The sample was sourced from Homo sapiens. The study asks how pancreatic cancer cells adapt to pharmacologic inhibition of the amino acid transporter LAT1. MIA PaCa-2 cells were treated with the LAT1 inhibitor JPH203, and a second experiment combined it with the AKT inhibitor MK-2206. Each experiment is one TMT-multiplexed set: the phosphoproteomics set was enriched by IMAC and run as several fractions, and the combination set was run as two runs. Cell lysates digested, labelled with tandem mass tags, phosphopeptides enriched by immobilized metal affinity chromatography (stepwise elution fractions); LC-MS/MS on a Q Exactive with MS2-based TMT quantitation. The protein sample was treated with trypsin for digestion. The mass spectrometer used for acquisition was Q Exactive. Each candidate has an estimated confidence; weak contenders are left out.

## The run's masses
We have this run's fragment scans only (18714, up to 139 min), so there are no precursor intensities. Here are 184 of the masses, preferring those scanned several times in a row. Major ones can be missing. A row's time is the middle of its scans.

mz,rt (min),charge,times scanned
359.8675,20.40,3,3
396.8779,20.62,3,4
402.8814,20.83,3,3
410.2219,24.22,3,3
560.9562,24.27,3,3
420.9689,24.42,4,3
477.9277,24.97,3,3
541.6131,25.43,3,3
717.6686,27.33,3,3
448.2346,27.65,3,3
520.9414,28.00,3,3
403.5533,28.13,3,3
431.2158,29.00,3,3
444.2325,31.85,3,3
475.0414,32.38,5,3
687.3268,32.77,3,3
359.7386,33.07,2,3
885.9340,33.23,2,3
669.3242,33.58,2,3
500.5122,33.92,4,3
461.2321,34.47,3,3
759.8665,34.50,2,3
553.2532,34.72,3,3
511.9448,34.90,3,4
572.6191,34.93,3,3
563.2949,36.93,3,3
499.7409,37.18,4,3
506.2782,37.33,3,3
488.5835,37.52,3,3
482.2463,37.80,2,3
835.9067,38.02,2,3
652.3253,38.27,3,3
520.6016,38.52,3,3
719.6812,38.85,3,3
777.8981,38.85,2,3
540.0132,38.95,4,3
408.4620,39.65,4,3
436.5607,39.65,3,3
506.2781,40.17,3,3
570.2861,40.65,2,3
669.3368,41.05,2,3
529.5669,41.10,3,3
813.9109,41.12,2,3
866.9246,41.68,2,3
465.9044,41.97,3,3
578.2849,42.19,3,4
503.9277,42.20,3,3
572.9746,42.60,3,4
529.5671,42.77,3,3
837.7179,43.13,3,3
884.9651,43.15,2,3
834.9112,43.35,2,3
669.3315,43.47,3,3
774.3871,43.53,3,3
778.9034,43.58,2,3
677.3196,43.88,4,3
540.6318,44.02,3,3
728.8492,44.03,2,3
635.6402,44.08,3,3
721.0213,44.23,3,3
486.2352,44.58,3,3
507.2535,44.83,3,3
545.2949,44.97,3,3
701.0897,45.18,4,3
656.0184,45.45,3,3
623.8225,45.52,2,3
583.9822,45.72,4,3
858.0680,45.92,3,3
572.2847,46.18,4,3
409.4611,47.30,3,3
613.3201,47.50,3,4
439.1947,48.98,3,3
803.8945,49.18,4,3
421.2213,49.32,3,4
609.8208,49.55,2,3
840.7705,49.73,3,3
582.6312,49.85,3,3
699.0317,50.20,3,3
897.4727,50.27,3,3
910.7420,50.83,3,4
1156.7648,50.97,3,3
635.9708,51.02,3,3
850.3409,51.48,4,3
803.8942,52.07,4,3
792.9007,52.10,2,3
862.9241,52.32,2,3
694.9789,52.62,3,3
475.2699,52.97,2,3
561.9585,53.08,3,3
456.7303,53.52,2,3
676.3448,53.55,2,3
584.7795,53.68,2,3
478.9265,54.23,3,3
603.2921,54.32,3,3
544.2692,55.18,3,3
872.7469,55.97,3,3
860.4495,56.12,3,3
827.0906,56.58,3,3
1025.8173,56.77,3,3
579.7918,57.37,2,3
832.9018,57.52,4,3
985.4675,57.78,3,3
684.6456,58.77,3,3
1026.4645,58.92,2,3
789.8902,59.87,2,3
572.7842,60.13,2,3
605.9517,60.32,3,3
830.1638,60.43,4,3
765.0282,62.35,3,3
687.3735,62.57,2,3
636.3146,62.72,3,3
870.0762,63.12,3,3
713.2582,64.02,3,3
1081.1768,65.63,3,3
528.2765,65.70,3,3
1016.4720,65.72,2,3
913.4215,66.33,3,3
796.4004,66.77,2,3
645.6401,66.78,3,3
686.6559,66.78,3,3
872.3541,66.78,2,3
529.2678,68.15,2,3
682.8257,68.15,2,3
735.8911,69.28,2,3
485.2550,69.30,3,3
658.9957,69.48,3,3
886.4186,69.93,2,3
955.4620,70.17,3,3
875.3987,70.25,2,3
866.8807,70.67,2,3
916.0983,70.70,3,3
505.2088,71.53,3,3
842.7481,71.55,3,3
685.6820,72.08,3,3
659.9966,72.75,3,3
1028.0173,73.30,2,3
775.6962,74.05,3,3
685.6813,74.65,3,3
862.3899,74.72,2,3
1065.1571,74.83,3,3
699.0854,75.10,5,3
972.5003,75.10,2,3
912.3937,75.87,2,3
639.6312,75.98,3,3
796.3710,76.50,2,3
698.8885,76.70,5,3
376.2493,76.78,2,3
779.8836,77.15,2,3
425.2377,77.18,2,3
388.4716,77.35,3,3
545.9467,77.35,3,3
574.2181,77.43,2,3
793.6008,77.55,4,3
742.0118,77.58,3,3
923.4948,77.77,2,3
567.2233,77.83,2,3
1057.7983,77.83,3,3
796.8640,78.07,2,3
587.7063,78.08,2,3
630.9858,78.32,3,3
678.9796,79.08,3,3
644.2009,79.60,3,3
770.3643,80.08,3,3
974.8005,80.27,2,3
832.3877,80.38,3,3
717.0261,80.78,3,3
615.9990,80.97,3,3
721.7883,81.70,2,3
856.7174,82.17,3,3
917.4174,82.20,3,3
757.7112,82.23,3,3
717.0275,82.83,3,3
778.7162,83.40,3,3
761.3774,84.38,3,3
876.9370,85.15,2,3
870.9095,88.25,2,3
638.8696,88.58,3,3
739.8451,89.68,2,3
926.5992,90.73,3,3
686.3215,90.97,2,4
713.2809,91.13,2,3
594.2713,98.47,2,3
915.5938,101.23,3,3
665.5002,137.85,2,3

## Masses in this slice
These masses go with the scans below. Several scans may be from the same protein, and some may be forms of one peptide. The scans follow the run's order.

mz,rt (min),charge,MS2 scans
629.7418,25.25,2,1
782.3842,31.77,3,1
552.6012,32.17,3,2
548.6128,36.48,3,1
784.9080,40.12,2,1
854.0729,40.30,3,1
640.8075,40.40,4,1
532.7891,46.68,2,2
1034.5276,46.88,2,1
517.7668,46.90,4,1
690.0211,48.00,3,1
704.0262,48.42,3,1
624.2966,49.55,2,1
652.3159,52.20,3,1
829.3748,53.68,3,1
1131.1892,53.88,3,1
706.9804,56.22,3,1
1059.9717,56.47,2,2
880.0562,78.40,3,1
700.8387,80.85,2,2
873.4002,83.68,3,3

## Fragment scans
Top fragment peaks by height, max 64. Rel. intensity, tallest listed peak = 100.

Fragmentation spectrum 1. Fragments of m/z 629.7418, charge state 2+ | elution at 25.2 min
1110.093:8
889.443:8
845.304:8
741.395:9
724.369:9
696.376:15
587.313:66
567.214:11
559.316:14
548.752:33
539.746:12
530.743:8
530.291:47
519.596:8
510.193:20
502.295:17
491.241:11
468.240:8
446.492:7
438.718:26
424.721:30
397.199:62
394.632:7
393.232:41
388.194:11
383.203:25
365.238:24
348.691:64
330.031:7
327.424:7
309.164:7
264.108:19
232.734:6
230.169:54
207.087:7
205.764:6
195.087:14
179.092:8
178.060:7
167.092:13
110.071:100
Call: [+229.1629]-YPDMS[+79.9663]T[+79.9663]R [0.60]
Matched peaks:
230.17 whole tag
365.24 a1
393.23 b1
587.31 b3-H2O

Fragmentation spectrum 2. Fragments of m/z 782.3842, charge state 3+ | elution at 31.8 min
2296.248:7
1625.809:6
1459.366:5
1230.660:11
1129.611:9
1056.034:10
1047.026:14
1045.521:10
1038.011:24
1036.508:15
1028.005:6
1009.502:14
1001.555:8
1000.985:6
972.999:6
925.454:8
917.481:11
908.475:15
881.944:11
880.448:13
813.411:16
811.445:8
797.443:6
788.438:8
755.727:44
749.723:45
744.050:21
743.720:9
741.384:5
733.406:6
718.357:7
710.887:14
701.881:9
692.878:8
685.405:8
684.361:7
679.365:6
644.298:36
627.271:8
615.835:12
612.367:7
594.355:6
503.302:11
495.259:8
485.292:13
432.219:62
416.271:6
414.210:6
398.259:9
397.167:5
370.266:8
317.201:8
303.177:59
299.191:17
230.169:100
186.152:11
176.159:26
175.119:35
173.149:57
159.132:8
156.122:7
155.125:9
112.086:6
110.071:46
Call: [+229.1629]-SVS[+79.9663]HGSNHTQK[+229.1629]PDEQR [0.60]; alternatively [+229.1629]-S[+79.9663]VSHGSNHTQK[+229.1629]PDEQR [0.40]
The doubt is over which residue is modified.
Matched peaks under the best match:
110.07 immonium H
112.09 immonium R-NH3
175.12 y1
230.17 whole tag
303.18 y2
317.20 b1
398.26 b2-H2O
414.21 y3-H2O
416.27 b2
432.22 y3
485.29 b3-H3PO4
615.84 y8²⁺
627.27 y5-NH3
644.30 y5
679.37 b5-H3PO4
684.36 y9²⁺
741.38 y10²⁺
749.72 precursor-H3PO4³⁺
813.41 y12²⁺
880.45 b7-H3PO4
881.94 y13²⁺
908.48 b13-H3PO4²⁺
973.00 b14-H3PO4²⁺
1001.56 y6
1129.61 y7
1230.66 y8
1625.81 y12

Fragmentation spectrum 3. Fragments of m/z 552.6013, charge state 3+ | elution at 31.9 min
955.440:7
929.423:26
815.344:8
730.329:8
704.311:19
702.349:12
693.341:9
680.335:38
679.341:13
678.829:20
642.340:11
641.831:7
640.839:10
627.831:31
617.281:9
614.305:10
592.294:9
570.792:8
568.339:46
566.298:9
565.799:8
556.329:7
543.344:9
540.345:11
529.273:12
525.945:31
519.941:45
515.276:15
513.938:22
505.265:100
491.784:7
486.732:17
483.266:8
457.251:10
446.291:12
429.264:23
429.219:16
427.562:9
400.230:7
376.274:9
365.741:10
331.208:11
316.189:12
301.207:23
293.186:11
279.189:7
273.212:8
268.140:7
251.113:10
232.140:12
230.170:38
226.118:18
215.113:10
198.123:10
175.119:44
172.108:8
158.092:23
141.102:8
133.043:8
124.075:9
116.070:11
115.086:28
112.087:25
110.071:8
Call: [+229.1629]-AQRPQSC[+57.0215]T[+79.9663]SVGR [0.50]; alternatively [+229.1629]-AQRPQSC[+57.0215]TS[+79.9663]VGR [0.45]; alternatively [+229.1629]-AQRPQS[+79.9663]C[+57.0215]TSVGR [0.05]
The doubt is over which residue is modified.
Matched peaks under the best match:
112.09 immonium R-NH3
133.04 immonium C(cam)
158.09 y1-NH3
175.12 y1
215.11 y2-NH3
230.17 whole tag
232.14 y2
273.21 a1
293.19 b3²⁺
301.21 b1
331.21 y3
400.23 y4-H2O
429.26 b2
519.94 precursor-H3PO4³⁺
529.27 b7²⁺
568.34 b3-NH3
570.79 b8-H3PO4²⁺
614.31 b9-H3PO4²⁺
704.31 b10-NH3²⁺

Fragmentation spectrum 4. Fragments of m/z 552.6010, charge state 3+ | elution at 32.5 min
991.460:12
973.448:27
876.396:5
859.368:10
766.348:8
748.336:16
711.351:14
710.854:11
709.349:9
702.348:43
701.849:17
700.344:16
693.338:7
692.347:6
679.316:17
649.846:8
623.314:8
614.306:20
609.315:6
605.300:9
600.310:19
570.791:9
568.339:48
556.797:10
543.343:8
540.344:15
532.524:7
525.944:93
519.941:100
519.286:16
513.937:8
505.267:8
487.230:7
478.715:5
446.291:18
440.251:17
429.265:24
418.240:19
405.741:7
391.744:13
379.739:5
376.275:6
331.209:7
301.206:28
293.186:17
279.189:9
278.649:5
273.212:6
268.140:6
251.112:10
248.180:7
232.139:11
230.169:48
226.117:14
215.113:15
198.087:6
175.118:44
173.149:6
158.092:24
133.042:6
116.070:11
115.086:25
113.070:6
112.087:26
Call: [+229.1629]-AQRPQS[+79.9663]C[+57.0215]TSVGR [0.99]
Matched peaks:
112.09 immonium R-NH3
133.04 immonium C(cam)
158.09 y1-NH3
175.12 y1
215.11 y2-NH3
226.12 int PQ
230.17 whole tag
232.14 y2
273.21 a1
293.19 b3²⁺
301.21 b1
331.21 y3
405.74 b5²⁺
418.24 y4
429.27 b2
440.25 b6-H3PO4²⁺
487.23 y9-H3PO4²⁺
519.29 y5
519.94 precursor-H3PO4³⁺
568.34 b3-NH3
570.79 b8-H3PO4²⁺
614.31 b9-H3PO4²⁺
679.32 y6
692.35 b11-H3PO4²⁺
748.34 y7-H3PO4
876.40 y8-H3PO4
973.45 y9-H3PO4

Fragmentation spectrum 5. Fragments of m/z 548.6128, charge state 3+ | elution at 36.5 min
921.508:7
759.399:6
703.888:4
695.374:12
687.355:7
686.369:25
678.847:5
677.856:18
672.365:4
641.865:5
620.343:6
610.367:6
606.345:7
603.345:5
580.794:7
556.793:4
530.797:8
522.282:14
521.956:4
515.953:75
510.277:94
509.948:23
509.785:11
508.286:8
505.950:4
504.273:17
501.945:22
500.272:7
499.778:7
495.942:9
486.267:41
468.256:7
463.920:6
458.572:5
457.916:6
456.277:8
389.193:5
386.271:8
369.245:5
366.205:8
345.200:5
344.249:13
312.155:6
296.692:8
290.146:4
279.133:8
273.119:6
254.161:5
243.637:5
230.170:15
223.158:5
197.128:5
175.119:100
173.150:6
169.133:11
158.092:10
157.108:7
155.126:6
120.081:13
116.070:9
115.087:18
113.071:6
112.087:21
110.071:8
Call: [+229.1629]-RSFS[+79.9663]SQRPVDR [0.75]; alternatively [+229.1629]-RSFSS[+79.9663]QRPVDR [0.15]; alternatively [+229.1629]-RS[+79.9663]FSSQRPVDR [0.05]
The doubt is over which residue is modified.
Matched peaks under the best match:
112.09 immonium R-NH3
120.08 immonium F
157.11 y1-H2O
158.09 y1-NH3
169.13 int PV-CO
175.12 y1
197.13 int PV
230.17 whole tag
243.64 y4²⁺
254.16 int RP
273.12 y2-NH3
290.15 y2
312.16 int PVD
345.20 b4-H3PO4²⁺
386.27 b1
456.28 b2-NH3
468.26 y4-H2O
486.27 y4
515.95 precursor-H3PO4³⁺
530.80 b7-H3PO4²⁺
580.79 y10-H3PO4²⁺
603.35 b3-NH3
686.37 b10-H3PO4²⁺

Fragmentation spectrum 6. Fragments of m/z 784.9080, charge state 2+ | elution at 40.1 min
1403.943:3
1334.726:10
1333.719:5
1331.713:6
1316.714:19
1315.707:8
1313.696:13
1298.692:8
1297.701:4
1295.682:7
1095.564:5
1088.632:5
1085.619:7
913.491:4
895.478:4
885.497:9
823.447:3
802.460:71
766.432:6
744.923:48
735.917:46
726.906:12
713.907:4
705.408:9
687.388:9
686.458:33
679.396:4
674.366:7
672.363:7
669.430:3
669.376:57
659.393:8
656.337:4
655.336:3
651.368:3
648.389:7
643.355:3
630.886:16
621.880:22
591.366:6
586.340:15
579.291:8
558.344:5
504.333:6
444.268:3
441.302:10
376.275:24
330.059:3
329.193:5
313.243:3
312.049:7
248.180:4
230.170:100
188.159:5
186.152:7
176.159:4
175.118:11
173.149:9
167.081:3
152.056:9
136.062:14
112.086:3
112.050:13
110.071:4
Call: [+42.0106]-ADK[+229.1629]T[+79.9663]PGGSQK[+229.1629] [0.99]
Matched peaks:
230.17 whole tag
376.28 y1
504.33 y2
558.34 a3
586.34 b3
591.37 y3
621.88 y8-H3PO4²⁺
648.39 y4
669.38 b4-H3PO4
679.40 y9-H3PO4²⁺
705.41 y5
735.92 precursor-H3PO4²⁺
766.43 b5-H3PO4
802.46 y6
823.45 b6-H3PO4
885.50 y7-H3PO4
1095.56 b9-H3PO4

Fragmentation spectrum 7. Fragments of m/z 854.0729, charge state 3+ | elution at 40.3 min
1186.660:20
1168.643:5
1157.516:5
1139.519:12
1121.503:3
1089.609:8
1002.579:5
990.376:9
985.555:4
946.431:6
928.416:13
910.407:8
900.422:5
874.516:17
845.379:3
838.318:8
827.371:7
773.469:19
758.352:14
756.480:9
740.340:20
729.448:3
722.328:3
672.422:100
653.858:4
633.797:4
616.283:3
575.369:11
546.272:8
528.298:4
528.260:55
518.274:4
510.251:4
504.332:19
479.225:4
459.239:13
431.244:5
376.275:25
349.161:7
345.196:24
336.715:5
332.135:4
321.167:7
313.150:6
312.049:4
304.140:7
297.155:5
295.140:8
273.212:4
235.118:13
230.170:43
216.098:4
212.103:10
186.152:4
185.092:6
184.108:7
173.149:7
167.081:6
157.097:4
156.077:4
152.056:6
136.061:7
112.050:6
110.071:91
Call: [+229.1629]-DNSPDST[+79.9663]PNHPSQTTPAQK[+229.1629] [0.65]; alternatively [+229.1629]-DNS[+79.9663]PDSTPNHPSQTTPAQK[+229.1629] [0.25]; alternatively [+229.1629]-DNSPDS[+79.9663]TPNHPSQTTPAQK[+229.1629] [0.10]
The doubt is over which residue is modified.
Matched peaks under the best match:
110.07 immonium H
157.10 int SP-CO
167.08 int SP-H2O
184.11 int PN-CO
185.09 int SP
212.10 int PN
216.10 int SQ
230.17 whole tag
235.12 int HP
295.14 int PSQ-H2O
297.16 int PAQ
313.15 int PSQ
336.72 y4²⁺
345.20 b1
349.16 int PNH
376.28 y1
431.24 a2
459.24 b2
504.33 y2
518.27 a3
528.26 b3-H2O
546.27 b3
575.37 y3
672.42 y4
740.34 b5-H2O
758.35 b5
773.47 y5
827.37 b6-H2O
845.38 b6
874.52 y6
928.42 b7-H3PO4
985.56 y7-NH3
1002.58 y7
1089.61 y8
1139.52 b9-H3PO4
1168.64 y9-H2O
1186.66 y9

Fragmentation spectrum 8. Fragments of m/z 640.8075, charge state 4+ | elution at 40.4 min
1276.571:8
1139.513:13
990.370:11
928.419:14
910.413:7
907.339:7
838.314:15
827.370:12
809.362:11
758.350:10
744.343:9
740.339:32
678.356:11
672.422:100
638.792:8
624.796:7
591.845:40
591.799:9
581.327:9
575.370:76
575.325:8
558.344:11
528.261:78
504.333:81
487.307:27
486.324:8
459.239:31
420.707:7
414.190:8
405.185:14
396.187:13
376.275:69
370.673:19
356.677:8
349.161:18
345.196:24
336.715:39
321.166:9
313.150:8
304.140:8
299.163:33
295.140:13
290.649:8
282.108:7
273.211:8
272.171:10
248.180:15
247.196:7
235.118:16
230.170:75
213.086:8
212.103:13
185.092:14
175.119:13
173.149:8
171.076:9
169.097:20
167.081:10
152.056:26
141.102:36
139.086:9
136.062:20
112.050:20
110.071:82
Call: [+229.1629]-DNS[+79.9663]PDSTPNHPSQTTPAQK[+229.1629] [0.99]
Matched peaks:
110.07 immonium H
141.10 int PA-CO
167.08 int PS-H2O
169.10 int PA
185.09 int PS
212.10 int PN
213.09 int PD
230.17 whole tag
235.12 int HP
295.14 int TPN-H2O
313.15 int TPN
336.72 y4²⁺
345.20 b1
349.16 int PNH
376.28 y1
459.24 b2
486.32 y2-H2O
487.31 y2-NH3
504.33 y2
528.26 b3-H3PO4
558.34 y3-NH3
575.37 y3
638.79 b10-H3PO4²⁺
672.42 y4
740.34 b5-H3PO4
827.37 b6-H3PO4
838.31 b5
907.34 b6-H2O
928.42 b7-H3PO4
1139.51 b9-H3PO4
1276.57 b10-H3PO4

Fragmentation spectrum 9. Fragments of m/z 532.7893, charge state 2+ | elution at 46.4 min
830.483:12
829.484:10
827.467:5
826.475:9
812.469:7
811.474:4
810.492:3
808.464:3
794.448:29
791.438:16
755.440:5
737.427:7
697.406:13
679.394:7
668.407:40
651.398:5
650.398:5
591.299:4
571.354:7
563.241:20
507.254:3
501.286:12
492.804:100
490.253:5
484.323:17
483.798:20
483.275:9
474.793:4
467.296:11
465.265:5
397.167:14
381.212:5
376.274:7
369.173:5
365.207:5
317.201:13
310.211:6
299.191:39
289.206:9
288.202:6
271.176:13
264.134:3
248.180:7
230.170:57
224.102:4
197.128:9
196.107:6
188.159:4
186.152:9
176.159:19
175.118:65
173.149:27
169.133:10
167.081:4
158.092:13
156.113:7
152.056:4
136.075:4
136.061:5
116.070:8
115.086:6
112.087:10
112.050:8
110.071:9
Call: [+229.1629]-S[+79.9663]PSPVLR [0.99]
Matched peaks:
112.09 immonium R-NH3
158.09 y1-NH3
175.12 y1
230.17 whole tag
271.18 y2-NH3
288.20 y2
310.21 int PVL
369.17 a1
381.21 int PSPV
397.17 b1
467.30 y4-NH3
483.28 b3-H3PO4
483.80 precursor-H3PO4²⁺
484.32 y4
563.24 b3-H2O
571.35 y5
650.40 y6-H2O
668.41 y6
679.39 b5-H3PO4

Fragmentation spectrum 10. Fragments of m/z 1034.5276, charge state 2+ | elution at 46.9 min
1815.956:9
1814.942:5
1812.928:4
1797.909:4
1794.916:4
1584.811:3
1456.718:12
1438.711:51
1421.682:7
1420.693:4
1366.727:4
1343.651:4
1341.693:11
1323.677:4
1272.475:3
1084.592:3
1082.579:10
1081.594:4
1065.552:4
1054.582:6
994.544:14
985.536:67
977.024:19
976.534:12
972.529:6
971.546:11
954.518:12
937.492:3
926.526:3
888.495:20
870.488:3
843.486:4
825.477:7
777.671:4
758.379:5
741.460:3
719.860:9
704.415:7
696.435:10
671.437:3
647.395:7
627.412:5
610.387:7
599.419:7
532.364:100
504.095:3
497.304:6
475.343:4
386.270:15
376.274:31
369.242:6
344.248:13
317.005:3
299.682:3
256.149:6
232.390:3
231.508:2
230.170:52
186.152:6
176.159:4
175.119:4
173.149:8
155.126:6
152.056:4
Call: [+229.1629]-RQLSEEQPS[+79.9663]GN[+0.9840]GVK[+229.1629] [0.90]
Matched peaks:
230.17 whole tag
376.27 y1
386.27 b1
475.34 y2
497.30 b2-NH3
532.36 y3
599.42 a3
610.39 b3-NH3
627.41 b3
647.40 y4
696.44 b4-H2O
704.42 y5
719.86 b11-H3PO4²⁺
825.48 b5-H2O
843.49 b5
870.49 y7-H3PO4
954.52 b6-H2O
972.53 b6
985.54 precursor-H3PO4²⁺
1082.58 b7-H2O
1323.68 b10-H3PO4
1343.65 y11-H3PO4
1438.71 b11-H3PO4
1584.81 y13-H3PO4

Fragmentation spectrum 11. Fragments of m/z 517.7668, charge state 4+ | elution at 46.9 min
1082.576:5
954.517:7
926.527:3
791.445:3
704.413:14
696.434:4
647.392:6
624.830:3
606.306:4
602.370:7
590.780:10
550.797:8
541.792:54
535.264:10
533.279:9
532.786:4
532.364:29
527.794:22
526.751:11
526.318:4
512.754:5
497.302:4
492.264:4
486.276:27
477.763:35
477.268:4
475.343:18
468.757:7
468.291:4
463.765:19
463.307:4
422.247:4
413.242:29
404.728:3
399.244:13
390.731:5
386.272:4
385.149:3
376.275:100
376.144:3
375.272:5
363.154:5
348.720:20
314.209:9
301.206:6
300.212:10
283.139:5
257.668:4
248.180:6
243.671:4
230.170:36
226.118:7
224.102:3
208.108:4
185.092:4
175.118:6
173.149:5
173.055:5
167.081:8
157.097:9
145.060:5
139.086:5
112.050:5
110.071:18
Call: [+229.1629]-RQLS[+79.9663]EEQPSGNGVK[+229.1629] selected as M+1 [0.90]
Matched peaks:
145.06 int SG
157.10 int GV
167.08 int PS-H2O
185.09 int PS
226.12 int QP
230.17 whole tag
257.67 b2²⁺
314.21 b3²⁺
348.72 b4-H3PO4²⁺
376.28 y1
386.27 b1
413.24 b5-H3PO4²⁺
475.34 y2
477.76 b6-H3PO4²⁺
497.30 b2-NH3
526.75 b6²⁺
532.36 y3
541.79 b7-H3PO4²⁺
590.78 b7²⁺
696.43 b4-H3PO4
954.52 b6-H3PO4
1082.58 b7-H3PO4

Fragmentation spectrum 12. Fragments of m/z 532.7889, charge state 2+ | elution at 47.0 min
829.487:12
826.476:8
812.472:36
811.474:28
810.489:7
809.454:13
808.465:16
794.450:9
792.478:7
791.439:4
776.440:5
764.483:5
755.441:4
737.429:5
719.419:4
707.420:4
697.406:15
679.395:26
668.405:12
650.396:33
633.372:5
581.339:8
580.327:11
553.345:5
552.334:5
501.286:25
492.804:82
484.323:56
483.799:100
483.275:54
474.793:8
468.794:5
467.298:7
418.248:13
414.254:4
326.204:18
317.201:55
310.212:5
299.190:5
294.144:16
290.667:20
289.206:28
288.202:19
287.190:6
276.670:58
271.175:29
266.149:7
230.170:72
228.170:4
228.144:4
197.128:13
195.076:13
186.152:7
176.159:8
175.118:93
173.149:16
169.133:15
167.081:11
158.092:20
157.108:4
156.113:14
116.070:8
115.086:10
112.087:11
Same precursor as scan 9. A modification may sit on another residue here, which would move the fragments between the two sites. Recurring here: that scan's y1, y2 and y4.
Call: [+229.1629]-SPS[+79.9663]PVLR [0.99]
Matched peaks:
112.09 immonium R-NH3
157.11 y1-H2O
158.09 y1-NH3
169.13 int PV-CO
175.12 y1
197.13 int PV
230.17 whole tag
271.18 y2-NH3
288.20 y2
289.21 a1
310.21 int PVL
317.20 b1
414.25 b2
467.30 y4-NH3
483.28 b3-H3PO4
483.80 precursor-H3PO4²⁺
484.32 y4
553.35 y5-H3PO4
580.33 b4-H3PO4
650.40 y6-H3PO4
679.40 b5-H3PO4
792.48 b6-H3PO4

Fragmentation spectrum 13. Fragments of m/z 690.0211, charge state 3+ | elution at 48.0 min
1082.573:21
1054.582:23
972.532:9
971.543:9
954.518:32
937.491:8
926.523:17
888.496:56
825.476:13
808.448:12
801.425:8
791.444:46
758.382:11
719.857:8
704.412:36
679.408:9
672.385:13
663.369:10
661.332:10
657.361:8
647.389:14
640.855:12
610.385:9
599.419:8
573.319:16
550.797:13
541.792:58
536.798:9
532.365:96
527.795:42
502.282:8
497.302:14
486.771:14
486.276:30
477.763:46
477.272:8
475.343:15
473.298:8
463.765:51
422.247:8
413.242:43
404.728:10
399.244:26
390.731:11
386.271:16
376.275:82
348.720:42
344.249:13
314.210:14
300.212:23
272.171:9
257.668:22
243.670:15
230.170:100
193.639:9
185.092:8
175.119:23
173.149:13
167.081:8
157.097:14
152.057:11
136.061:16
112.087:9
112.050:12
The same neutral mass as scan 10, at another charge. Recurring here: that scan's b1, b6, y1, y2, y3, y4 and y5.
Call: [+229.1629]-RQLSEEQPS[+79.9663]GN[+0.9840]GVK[+229.1629] [0.90]
Matched peaks:
112.09 immonium R-NH3
157.10 int GV
193.64 b1²⁺
230.17 whole tag
257.67 b2²⁺
314.21 b3²⁺
348.72 b4-H2O²⁺
376.28 y1
386.27 b1
413.24 b5-H2O²⁺
422.25 b5²⁺
475.34 y2
477.76 b6-H2O²⁺
486.77 b6²⁺
497.30 b2-NH3
532.37 y3
541.79 b7-H2O²⁺
550.80 b7²⁺
599.42 a3
610.39 b3-NH3
647.39 y4
657.36 precursor-H3PO4³⁺
704.41 y5
719.86 b11-H3PO4²⁺
825.48 b5-H2O
954.52 b6-H2O
972.53 b6
1082.57 b7-H2O

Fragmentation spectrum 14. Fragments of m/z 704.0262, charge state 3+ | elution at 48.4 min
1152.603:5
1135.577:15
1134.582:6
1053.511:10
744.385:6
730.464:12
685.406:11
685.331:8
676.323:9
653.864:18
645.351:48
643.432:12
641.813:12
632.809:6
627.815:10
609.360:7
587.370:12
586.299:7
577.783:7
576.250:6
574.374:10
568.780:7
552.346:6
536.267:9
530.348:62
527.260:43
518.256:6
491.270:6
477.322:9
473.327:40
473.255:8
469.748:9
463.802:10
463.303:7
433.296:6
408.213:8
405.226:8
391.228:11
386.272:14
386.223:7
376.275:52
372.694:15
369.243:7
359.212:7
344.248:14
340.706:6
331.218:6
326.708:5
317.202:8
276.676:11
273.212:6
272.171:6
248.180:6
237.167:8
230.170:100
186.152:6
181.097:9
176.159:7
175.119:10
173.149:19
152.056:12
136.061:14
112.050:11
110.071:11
Call: [+229.1629]-RPS[+79.9663]QEEDTQSIGPK[+229.1629] [0.99]
Matched peaks:
230.17 whole tag
237.17 y2²⁺
276.68 b3-H3PO4²⁺
340.71 b4-H3PO4²⁺
376.28 y1
386.27 b1
405.23 b5-H3PO4²⁺
469.75 b6-H3PO4²⁺
473.33 y2
527.26 b7-H3PO4²⁺
530.35 y3
552.35 b3-H3PO4
576.25 b7²⁺
577.78 b8-H3PO4²⁺
641.81 b9-H3PO4²⁺
643.43 y4
685.33 b10-H3PO4²⁺
730.46 y5
1053.51 b7-H3PO4

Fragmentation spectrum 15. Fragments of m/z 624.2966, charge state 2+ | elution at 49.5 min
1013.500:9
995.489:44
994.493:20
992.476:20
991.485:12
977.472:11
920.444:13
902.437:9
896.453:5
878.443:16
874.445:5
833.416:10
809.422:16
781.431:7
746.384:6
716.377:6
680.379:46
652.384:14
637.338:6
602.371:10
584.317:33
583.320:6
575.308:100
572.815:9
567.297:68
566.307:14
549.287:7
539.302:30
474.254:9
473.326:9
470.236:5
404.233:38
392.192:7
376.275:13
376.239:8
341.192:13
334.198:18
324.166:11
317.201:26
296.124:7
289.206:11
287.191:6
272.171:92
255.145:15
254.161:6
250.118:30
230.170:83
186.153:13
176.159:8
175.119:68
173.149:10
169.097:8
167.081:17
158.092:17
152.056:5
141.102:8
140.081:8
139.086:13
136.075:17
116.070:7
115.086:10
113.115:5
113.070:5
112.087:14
Call: [+229.1629]-SSYLES[+79.9663]PR [0.99]
Matched peaks:
112.09 immonium R-NH3
136.08 immonium Y
158.09 y1-NH3
175.12 y1
230.17 whole tag
254.16 y2-H2O
255.15 y2-NH3
272.17 y2
289.21 a1
317.20 b1
341.19 y3-H3PO4
376.24 a2
404.23 b2
470.24 y4-H3PO4
539.30 a3
549.29 b3-H2O
567.30 b3
575.31 precursor-H3PO4²⁺
583.32 y5-H3PO4
652.38 a4
680.38 b4
746.38 y6-H3PO4
781.43 a5
809.42 b5
833.42 y7-H3PO4
878.44 b6-H3PO4

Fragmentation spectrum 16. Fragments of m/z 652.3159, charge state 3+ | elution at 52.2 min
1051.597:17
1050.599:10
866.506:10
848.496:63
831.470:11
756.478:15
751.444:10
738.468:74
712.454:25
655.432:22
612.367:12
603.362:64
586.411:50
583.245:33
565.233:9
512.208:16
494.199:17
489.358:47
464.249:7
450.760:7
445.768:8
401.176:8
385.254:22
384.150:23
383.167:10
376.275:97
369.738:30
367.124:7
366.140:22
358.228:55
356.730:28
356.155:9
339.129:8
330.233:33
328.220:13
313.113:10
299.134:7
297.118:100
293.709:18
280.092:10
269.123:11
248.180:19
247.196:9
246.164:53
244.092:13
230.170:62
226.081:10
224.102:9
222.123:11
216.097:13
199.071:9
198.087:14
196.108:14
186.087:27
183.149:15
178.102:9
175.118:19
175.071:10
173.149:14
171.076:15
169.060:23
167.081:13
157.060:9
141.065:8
Call: unidentified

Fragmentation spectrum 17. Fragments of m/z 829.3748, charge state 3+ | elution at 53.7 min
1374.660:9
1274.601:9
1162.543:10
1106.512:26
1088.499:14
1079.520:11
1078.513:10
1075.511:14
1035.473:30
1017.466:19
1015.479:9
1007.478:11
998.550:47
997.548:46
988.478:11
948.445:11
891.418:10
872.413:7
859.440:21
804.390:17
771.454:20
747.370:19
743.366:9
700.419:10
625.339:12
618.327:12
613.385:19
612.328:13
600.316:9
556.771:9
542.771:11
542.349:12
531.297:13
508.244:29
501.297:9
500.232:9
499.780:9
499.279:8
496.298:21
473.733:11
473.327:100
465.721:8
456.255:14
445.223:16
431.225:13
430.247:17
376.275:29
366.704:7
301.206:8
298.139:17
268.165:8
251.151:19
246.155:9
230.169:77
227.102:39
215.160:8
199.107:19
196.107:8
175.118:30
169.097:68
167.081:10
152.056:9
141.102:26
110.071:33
Call: [+229.1629]-RDQMEGS[+79.9663]PNSSESFEHIAR [0.90]
Matched peaks:
110.07 immonium H
175.12 y1
230.17 whole tag
246.16 y2
251.15 b2²⁺
445.22 b5²⁺
473.73 b6²⁺
496.30 y4
501.30 b2
508.24 b7-H3PO4²⁺
556.77 b8-H3PO4²⁺
612.33 b3-NH3
625.34 y5
743.37 b4-NH3
859.44 y7
872.41 b5-NH3
988.48 y8
1015.48 b7-H3PO4
1075.51 y9
1162.54 y10

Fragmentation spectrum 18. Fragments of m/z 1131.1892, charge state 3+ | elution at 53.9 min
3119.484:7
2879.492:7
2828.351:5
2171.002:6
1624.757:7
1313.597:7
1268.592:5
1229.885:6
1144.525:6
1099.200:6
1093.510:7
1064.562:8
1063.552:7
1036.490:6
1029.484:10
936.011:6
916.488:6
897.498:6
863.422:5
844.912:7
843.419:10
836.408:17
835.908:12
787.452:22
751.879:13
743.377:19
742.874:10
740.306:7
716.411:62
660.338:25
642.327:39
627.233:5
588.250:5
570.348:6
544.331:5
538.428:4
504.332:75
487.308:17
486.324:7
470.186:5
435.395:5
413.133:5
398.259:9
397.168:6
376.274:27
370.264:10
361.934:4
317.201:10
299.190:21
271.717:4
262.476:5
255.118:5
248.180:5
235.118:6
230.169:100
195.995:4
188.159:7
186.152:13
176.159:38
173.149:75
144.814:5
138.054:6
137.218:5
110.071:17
Call: [+229.1629]-S[+79.9663]VEDVRPHHTDANNQSAC[+57.0215]FEAPDQK[+229.1629] selected as M+1 [0.90]
Matched peaks:
110.07 immonium H
230.17 whole tag
376.27 y1
397.17 b1
398.26 b2-H3PO4
486.32 y2-H2O
487.31 y2-NH3
504.33 y2
588.25 int PHHTD
642.33 b4-H3PO4
716.41 y4
740.31 b4
742.87 b11-H3PO4²⁺
743.38 b11-H3PO4²⁺ M+1
787.45 y5
897.50 b6-H3PO4
916.49 y6
1063.55 y7
1064.56 y7 M+1

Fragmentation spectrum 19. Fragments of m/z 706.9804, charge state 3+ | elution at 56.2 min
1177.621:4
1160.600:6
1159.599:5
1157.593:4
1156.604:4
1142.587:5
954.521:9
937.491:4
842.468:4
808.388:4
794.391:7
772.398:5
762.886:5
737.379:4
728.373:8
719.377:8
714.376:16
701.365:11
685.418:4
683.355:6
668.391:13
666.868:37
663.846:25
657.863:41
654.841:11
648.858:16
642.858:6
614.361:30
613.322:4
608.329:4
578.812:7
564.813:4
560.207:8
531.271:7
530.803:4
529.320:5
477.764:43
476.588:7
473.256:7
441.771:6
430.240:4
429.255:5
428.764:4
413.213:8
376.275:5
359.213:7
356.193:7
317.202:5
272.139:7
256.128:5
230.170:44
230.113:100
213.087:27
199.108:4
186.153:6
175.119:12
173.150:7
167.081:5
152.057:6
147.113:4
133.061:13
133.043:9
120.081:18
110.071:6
Call: [+229.1629]-EGLRPGDTTS[+79.9663]TFC[+57.0215]GTPN [0.80]; alternatively [+229.1629]-EGLRPGDTTST[+79.9663]FC[+57.0215]GTPN [0.10]
The doubt is over which residue is modified.
Matched peaks under the best match:
120.08 immonium F
133.04 immonium C(cam)
133.06 y1
213.09 y2-NH3
230.11 y2
230.17 whole tag
256.13 int GTP
359.21 b1
477.76 b7²⁺
529.32 b3
578.81 b9²⁺
613.32 b10-H3PO4²⁺
663.85 b11-H3PO4²⁺
668.39 b4-NH3
685.42 b4
737.38 b12-H3PO4²⁺
937.49 b7-NH3
954.52 b7

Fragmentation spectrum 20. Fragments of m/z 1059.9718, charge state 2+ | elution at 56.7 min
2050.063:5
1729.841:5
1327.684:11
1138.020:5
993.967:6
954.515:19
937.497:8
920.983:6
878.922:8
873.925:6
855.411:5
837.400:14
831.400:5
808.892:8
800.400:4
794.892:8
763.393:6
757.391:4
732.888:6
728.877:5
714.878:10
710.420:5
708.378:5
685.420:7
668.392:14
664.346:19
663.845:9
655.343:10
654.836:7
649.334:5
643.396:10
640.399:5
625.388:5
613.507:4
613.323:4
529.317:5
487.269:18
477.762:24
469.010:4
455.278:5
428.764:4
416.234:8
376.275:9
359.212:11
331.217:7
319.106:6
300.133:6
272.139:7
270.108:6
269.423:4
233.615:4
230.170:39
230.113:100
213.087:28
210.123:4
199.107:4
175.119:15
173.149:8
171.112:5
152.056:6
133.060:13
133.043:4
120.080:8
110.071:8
Call: [+229.1629]-EGLRPGDTTS[+79.9663]TFC[+57.0215]GTPN [0.50]; alternatively [+229.1629]-EGLRPGDTT[+79.9663]STFC[+57.0215]GTPN [0.25]; alternatively [+229.1629]-EGLRPGDT[+79.9663]TSTFC[+57.0215]GTPN [0.15]; alternatively [+229.1629]-EGLRPGDTTST[+79.9663]FC[+57.0215]GTPN [0.05]
The doubt is over which residue is modified.
Matched peaks under the best match:
120.08 immonium F
133.04 immonium C(cam)
133.06 y1
213.09 y2-NH3
230.11 y2
230.17 whole tag
270.11 int PGD
319.11 int C[+57.0215]GT
331.22 a1
359.21 b1
416.23 b2
529.32 b3
613.32 b10-H3PO4²⁺
663.85 b11-H3PO4²⁺
668.39 b4-NH3
685.42 b4
937.50 b7-NH3
954.52 b7

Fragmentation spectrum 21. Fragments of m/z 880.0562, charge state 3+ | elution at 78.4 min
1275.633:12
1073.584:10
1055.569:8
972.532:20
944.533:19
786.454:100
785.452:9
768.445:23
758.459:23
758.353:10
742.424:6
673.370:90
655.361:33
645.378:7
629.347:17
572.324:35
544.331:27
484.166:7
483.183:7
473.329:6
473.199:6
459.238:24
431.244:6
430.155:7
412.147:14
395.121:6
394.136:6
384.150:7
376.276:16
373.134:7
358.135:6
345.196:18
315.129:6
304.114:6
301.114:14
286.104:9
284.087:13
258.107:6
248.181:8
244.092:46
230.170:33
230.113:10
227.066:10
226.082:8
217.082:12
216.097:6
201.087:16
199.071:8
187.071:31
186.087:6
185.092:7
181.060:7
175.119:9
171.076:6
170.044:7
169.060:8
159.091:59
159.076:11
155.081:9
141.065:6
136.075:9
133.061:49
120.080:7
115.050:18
Call: [+229.1629]-DNLTLWTSDTQGDEAEAGEGGEN [0.90]
Matched peaks:
115.05 y1-H2O
133.06 y1
159.08 int GE-CO
159.09 immonium W
169.06 int GE-H2O
186.09 int QG
187.07 int GE
199.07 int DT-H2O
201.09 int EA
217.08 int DT
230.11 int TQ
230.17 whole tag
244.09 y2-H2O
258.11 int EAG
286.10 int TSD-H2O
301.11 y3-H2O
304.11 int TSD
315.13 int AGEG
345.20 b1
358.14 y4-H2O
373.13 int GDEA
430.16 int QGDE
431.24 a2
459.24 b2
544.33 a3
572.32 b3
645.38 a4
655.36 b4-H2O
673.37 b4
758.46 a5
768.45 b5-H2O
786.45 b5
944.53 a6
972.53 b6
1055.57 b7-H2O
1073.58 b7
1275.63 b9

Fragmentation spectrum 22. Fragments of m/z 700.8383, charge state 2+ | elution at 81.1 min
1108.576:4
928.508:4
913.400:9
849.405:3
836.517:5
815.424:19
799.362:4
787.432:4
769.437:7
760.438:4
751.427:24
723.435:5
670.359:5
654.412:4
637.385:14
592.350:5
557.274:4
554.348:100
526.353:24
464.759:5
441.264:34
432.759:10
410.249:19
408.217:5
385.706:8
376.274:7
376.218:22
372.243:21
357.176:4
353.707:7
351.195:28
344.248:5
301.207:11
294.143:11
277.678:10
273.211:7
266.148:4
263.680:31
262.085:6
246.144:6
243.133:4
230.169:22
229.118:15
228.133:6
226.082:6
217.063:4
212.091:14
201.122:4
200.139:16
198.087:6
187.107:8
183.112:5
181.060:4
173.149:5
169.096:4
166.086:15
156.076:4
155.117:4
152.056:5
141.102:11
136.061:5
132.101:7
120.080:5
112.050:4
Call: [+229.1629]-AAS[+79.9663]LM[+15.9949]NLENI [0.99]
Matched peaks:
132.10 y1
228.13 y2-H2O
229.12 y2-NH3
230.17 whole tag
246.14 y2
273.21 a1
301.21 b1
344.25 a2
357.18 y3-H2O
372.24 b2
441.26 b3-H3PO4
554.35 b4-H3PO4
799.36 b5
815.42 b6-H3PO4
849.41 b6-CH4SO
913.40 b6
928.51 b7-H3PO4

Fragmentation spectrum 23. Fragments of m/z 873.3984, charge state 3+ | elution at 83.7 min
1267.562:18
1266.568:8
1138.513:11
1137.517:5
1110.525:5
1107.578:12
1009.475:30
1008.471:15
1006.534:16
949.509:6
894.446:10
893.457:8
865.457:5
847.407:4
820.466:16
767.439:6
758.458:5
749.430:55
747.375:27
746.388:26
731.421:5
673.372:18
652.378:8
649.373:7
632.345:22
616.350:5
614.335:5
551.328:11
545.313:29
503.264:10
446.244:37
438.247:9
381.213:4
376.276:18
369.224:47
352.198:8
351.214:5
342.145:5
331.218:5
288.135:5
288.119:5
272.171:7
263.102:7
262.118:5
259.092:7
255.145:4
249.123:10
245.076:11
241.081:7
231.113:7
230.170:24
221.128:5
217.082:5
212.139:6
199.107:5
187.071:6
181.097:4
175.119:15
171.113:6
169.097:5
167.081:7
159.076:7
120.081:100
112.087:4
Call: [+229.1629]-TDVSNFDEEFTGEAPTLS[+79.9663]PPR [0.99]
Matched peaks:
112.09 immonium R-NH3
120.08 immonium F
159.08 int TG
169.10 int AP
171.11 int PT-CO
175.12 y1
181.10 int PT-H2O
187.07 int GE
199.11 int PT
217.08 int DE-CO
221.13 int FT-CO
230.17 whole tag
231.11 int FT-H2O
241.08 int EE-H2O
245.08 int DE
249.12 int FT
255.15 y2-NH3
259.09 int EE
262.12 int NF
263.10 int FD
272.17 y2
288.12 int TGE
331.22 b1
351.21 y3-H2O
352.20 y3-NH3
369.22 y3
438.25 y4-H3PO4
446.24 b2
545.31 b3
551.33 y5-H3PO4
614.34 b4-H2O
632.35 b4
652.38 y6-H3PO4
746.39 b5
749.43 y7-H3PO4
820.47 y8-H3PO4
847.41 y7
865.46 a6
893.46 b6
949.51 y9-H3PO4
1006.53 y10-H3PO4
1107.58 y11-H3PO4
1137.52 b8
1266.57 b9

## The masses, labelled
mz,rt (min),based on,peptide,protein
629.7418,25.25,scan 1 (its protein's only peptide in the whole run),[+229.1629]-YPDMS[+79.9663]T[+79.9663]R (uncertain),"PITX2 (or a close relative), if the peptide is right (rests on one peptide)"
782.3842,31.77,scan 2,[+229.1629]-SVS[+79.9663]HGSNHTQK[+229.1629]PDEQR (site uncertain),PRRC2C
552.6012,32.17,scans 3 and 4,[+229.1629]-AQRPQS[+79.9663]C[+57.0215]TSVGR,GTSE1
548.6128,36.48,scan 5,[+229.1629]-RSFS[+79.9663]SQRPVDR (site uncertain),PRRC2C
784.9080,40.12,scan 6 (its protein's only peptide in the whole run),[+42.0106]-ADK[+229.1629]T[+79.9663]PGGSQK[+229.1629],U2SURP (rests on one peptide)
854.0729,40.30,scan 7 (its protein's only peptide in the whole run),[+229.1629]-DNSPDST[+79.9663]PNHPSQTTPAQK[+229.1629] (site uncertain),ANKRD12 (rests on one peptide)
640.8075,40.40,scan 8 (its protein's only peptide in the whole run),[+229.1629]-DNS[+79.9663]PDSTPNHPSQTTPAQK[+229.1629],ANKRD12 (rests on one peptide)
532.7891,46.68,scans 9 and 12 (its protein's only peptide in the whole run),[+229.1629]-S[+79.9663]PSPVLR,EIF4G3 (rests on one peptide)
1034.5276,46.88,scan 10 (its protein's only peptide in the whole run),[+229.1629]-RQLSEEQPS[+79.9663]GN[+0.9840]GVK[+229.1629],PCIF1 (rests on one peptide)
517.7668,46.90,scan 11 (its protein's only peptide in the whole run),[+229.1629]-RQLS[+79.9663]EEQPSGNGVK[+229.1629] selected as M+1,PCIF1 (rests on one peptide)
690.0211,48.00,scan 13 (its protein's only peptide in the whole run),[+229.1629]-RQLSEEQPS[+79.9663]GN[+0.9840]GVK[+229.1629],PCIF1 (rests on one peptide)
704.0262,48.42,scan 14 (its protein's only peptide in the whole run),[+229.1629]-RPS[+79.9663]QEEDTQSIGPK[+229.1629],CRY1 (rests on one peptide)
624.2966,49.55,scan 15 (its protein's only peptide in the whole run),[+229.1629]-SSYLES[+79.9663]PR,YLPM1 (rests on one peptide)
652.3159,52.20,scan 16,unassigned,-
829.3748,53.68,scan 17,[+229.1629]-RDQMEGS[+79.9663]PNSSESFEHIAR,PRRC2C
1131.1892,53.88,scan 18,[+229.1629]-S[+79.9663]VEDVRPHHTDANNQSAC[+57.0215]FEAPDQK[+229.1629] selected as M+1,PRRC2C
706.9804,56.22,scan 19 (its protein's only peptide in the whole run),[+229.1629]-EGLRPGDTTS[+79.9663]TFC[+57.0215]GTPN (site uncertain),PRKCI (rests on one peptide)
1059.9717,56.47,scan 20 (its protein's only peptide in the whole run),[+229.1629]-EGLRPGDTTS[+79.9663]TFC[+57.0215]GTPN (site uncertain),PRKCI (rests on one peptide)
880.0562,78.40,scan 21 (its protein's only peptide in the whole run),[+229.1629]-DNLTLWTSDTQGDEAEAGEGGEN,YWHAZ (rests on one peptide)
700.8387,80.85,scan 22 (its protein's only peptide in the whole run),[+229.1629]-AAS[+79.9663]LM[+15.9949]NLENI,SCLT1 (rests on one peptide)
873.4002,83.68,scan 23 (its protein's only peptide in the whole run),[+229.1629]-TDVSNFDEEFTGEAPTLS[+79.9663]PPR,PKN1 (rests on one peptide)

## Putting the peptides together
- Scans 2, 5, 17 and 18: 4 peptides of Protein PRRC2C (PRRC2C, Q9Y520). These scans cover residues 773-791, 878-902, 924-939 and 1541-1551 of its 2896 residues.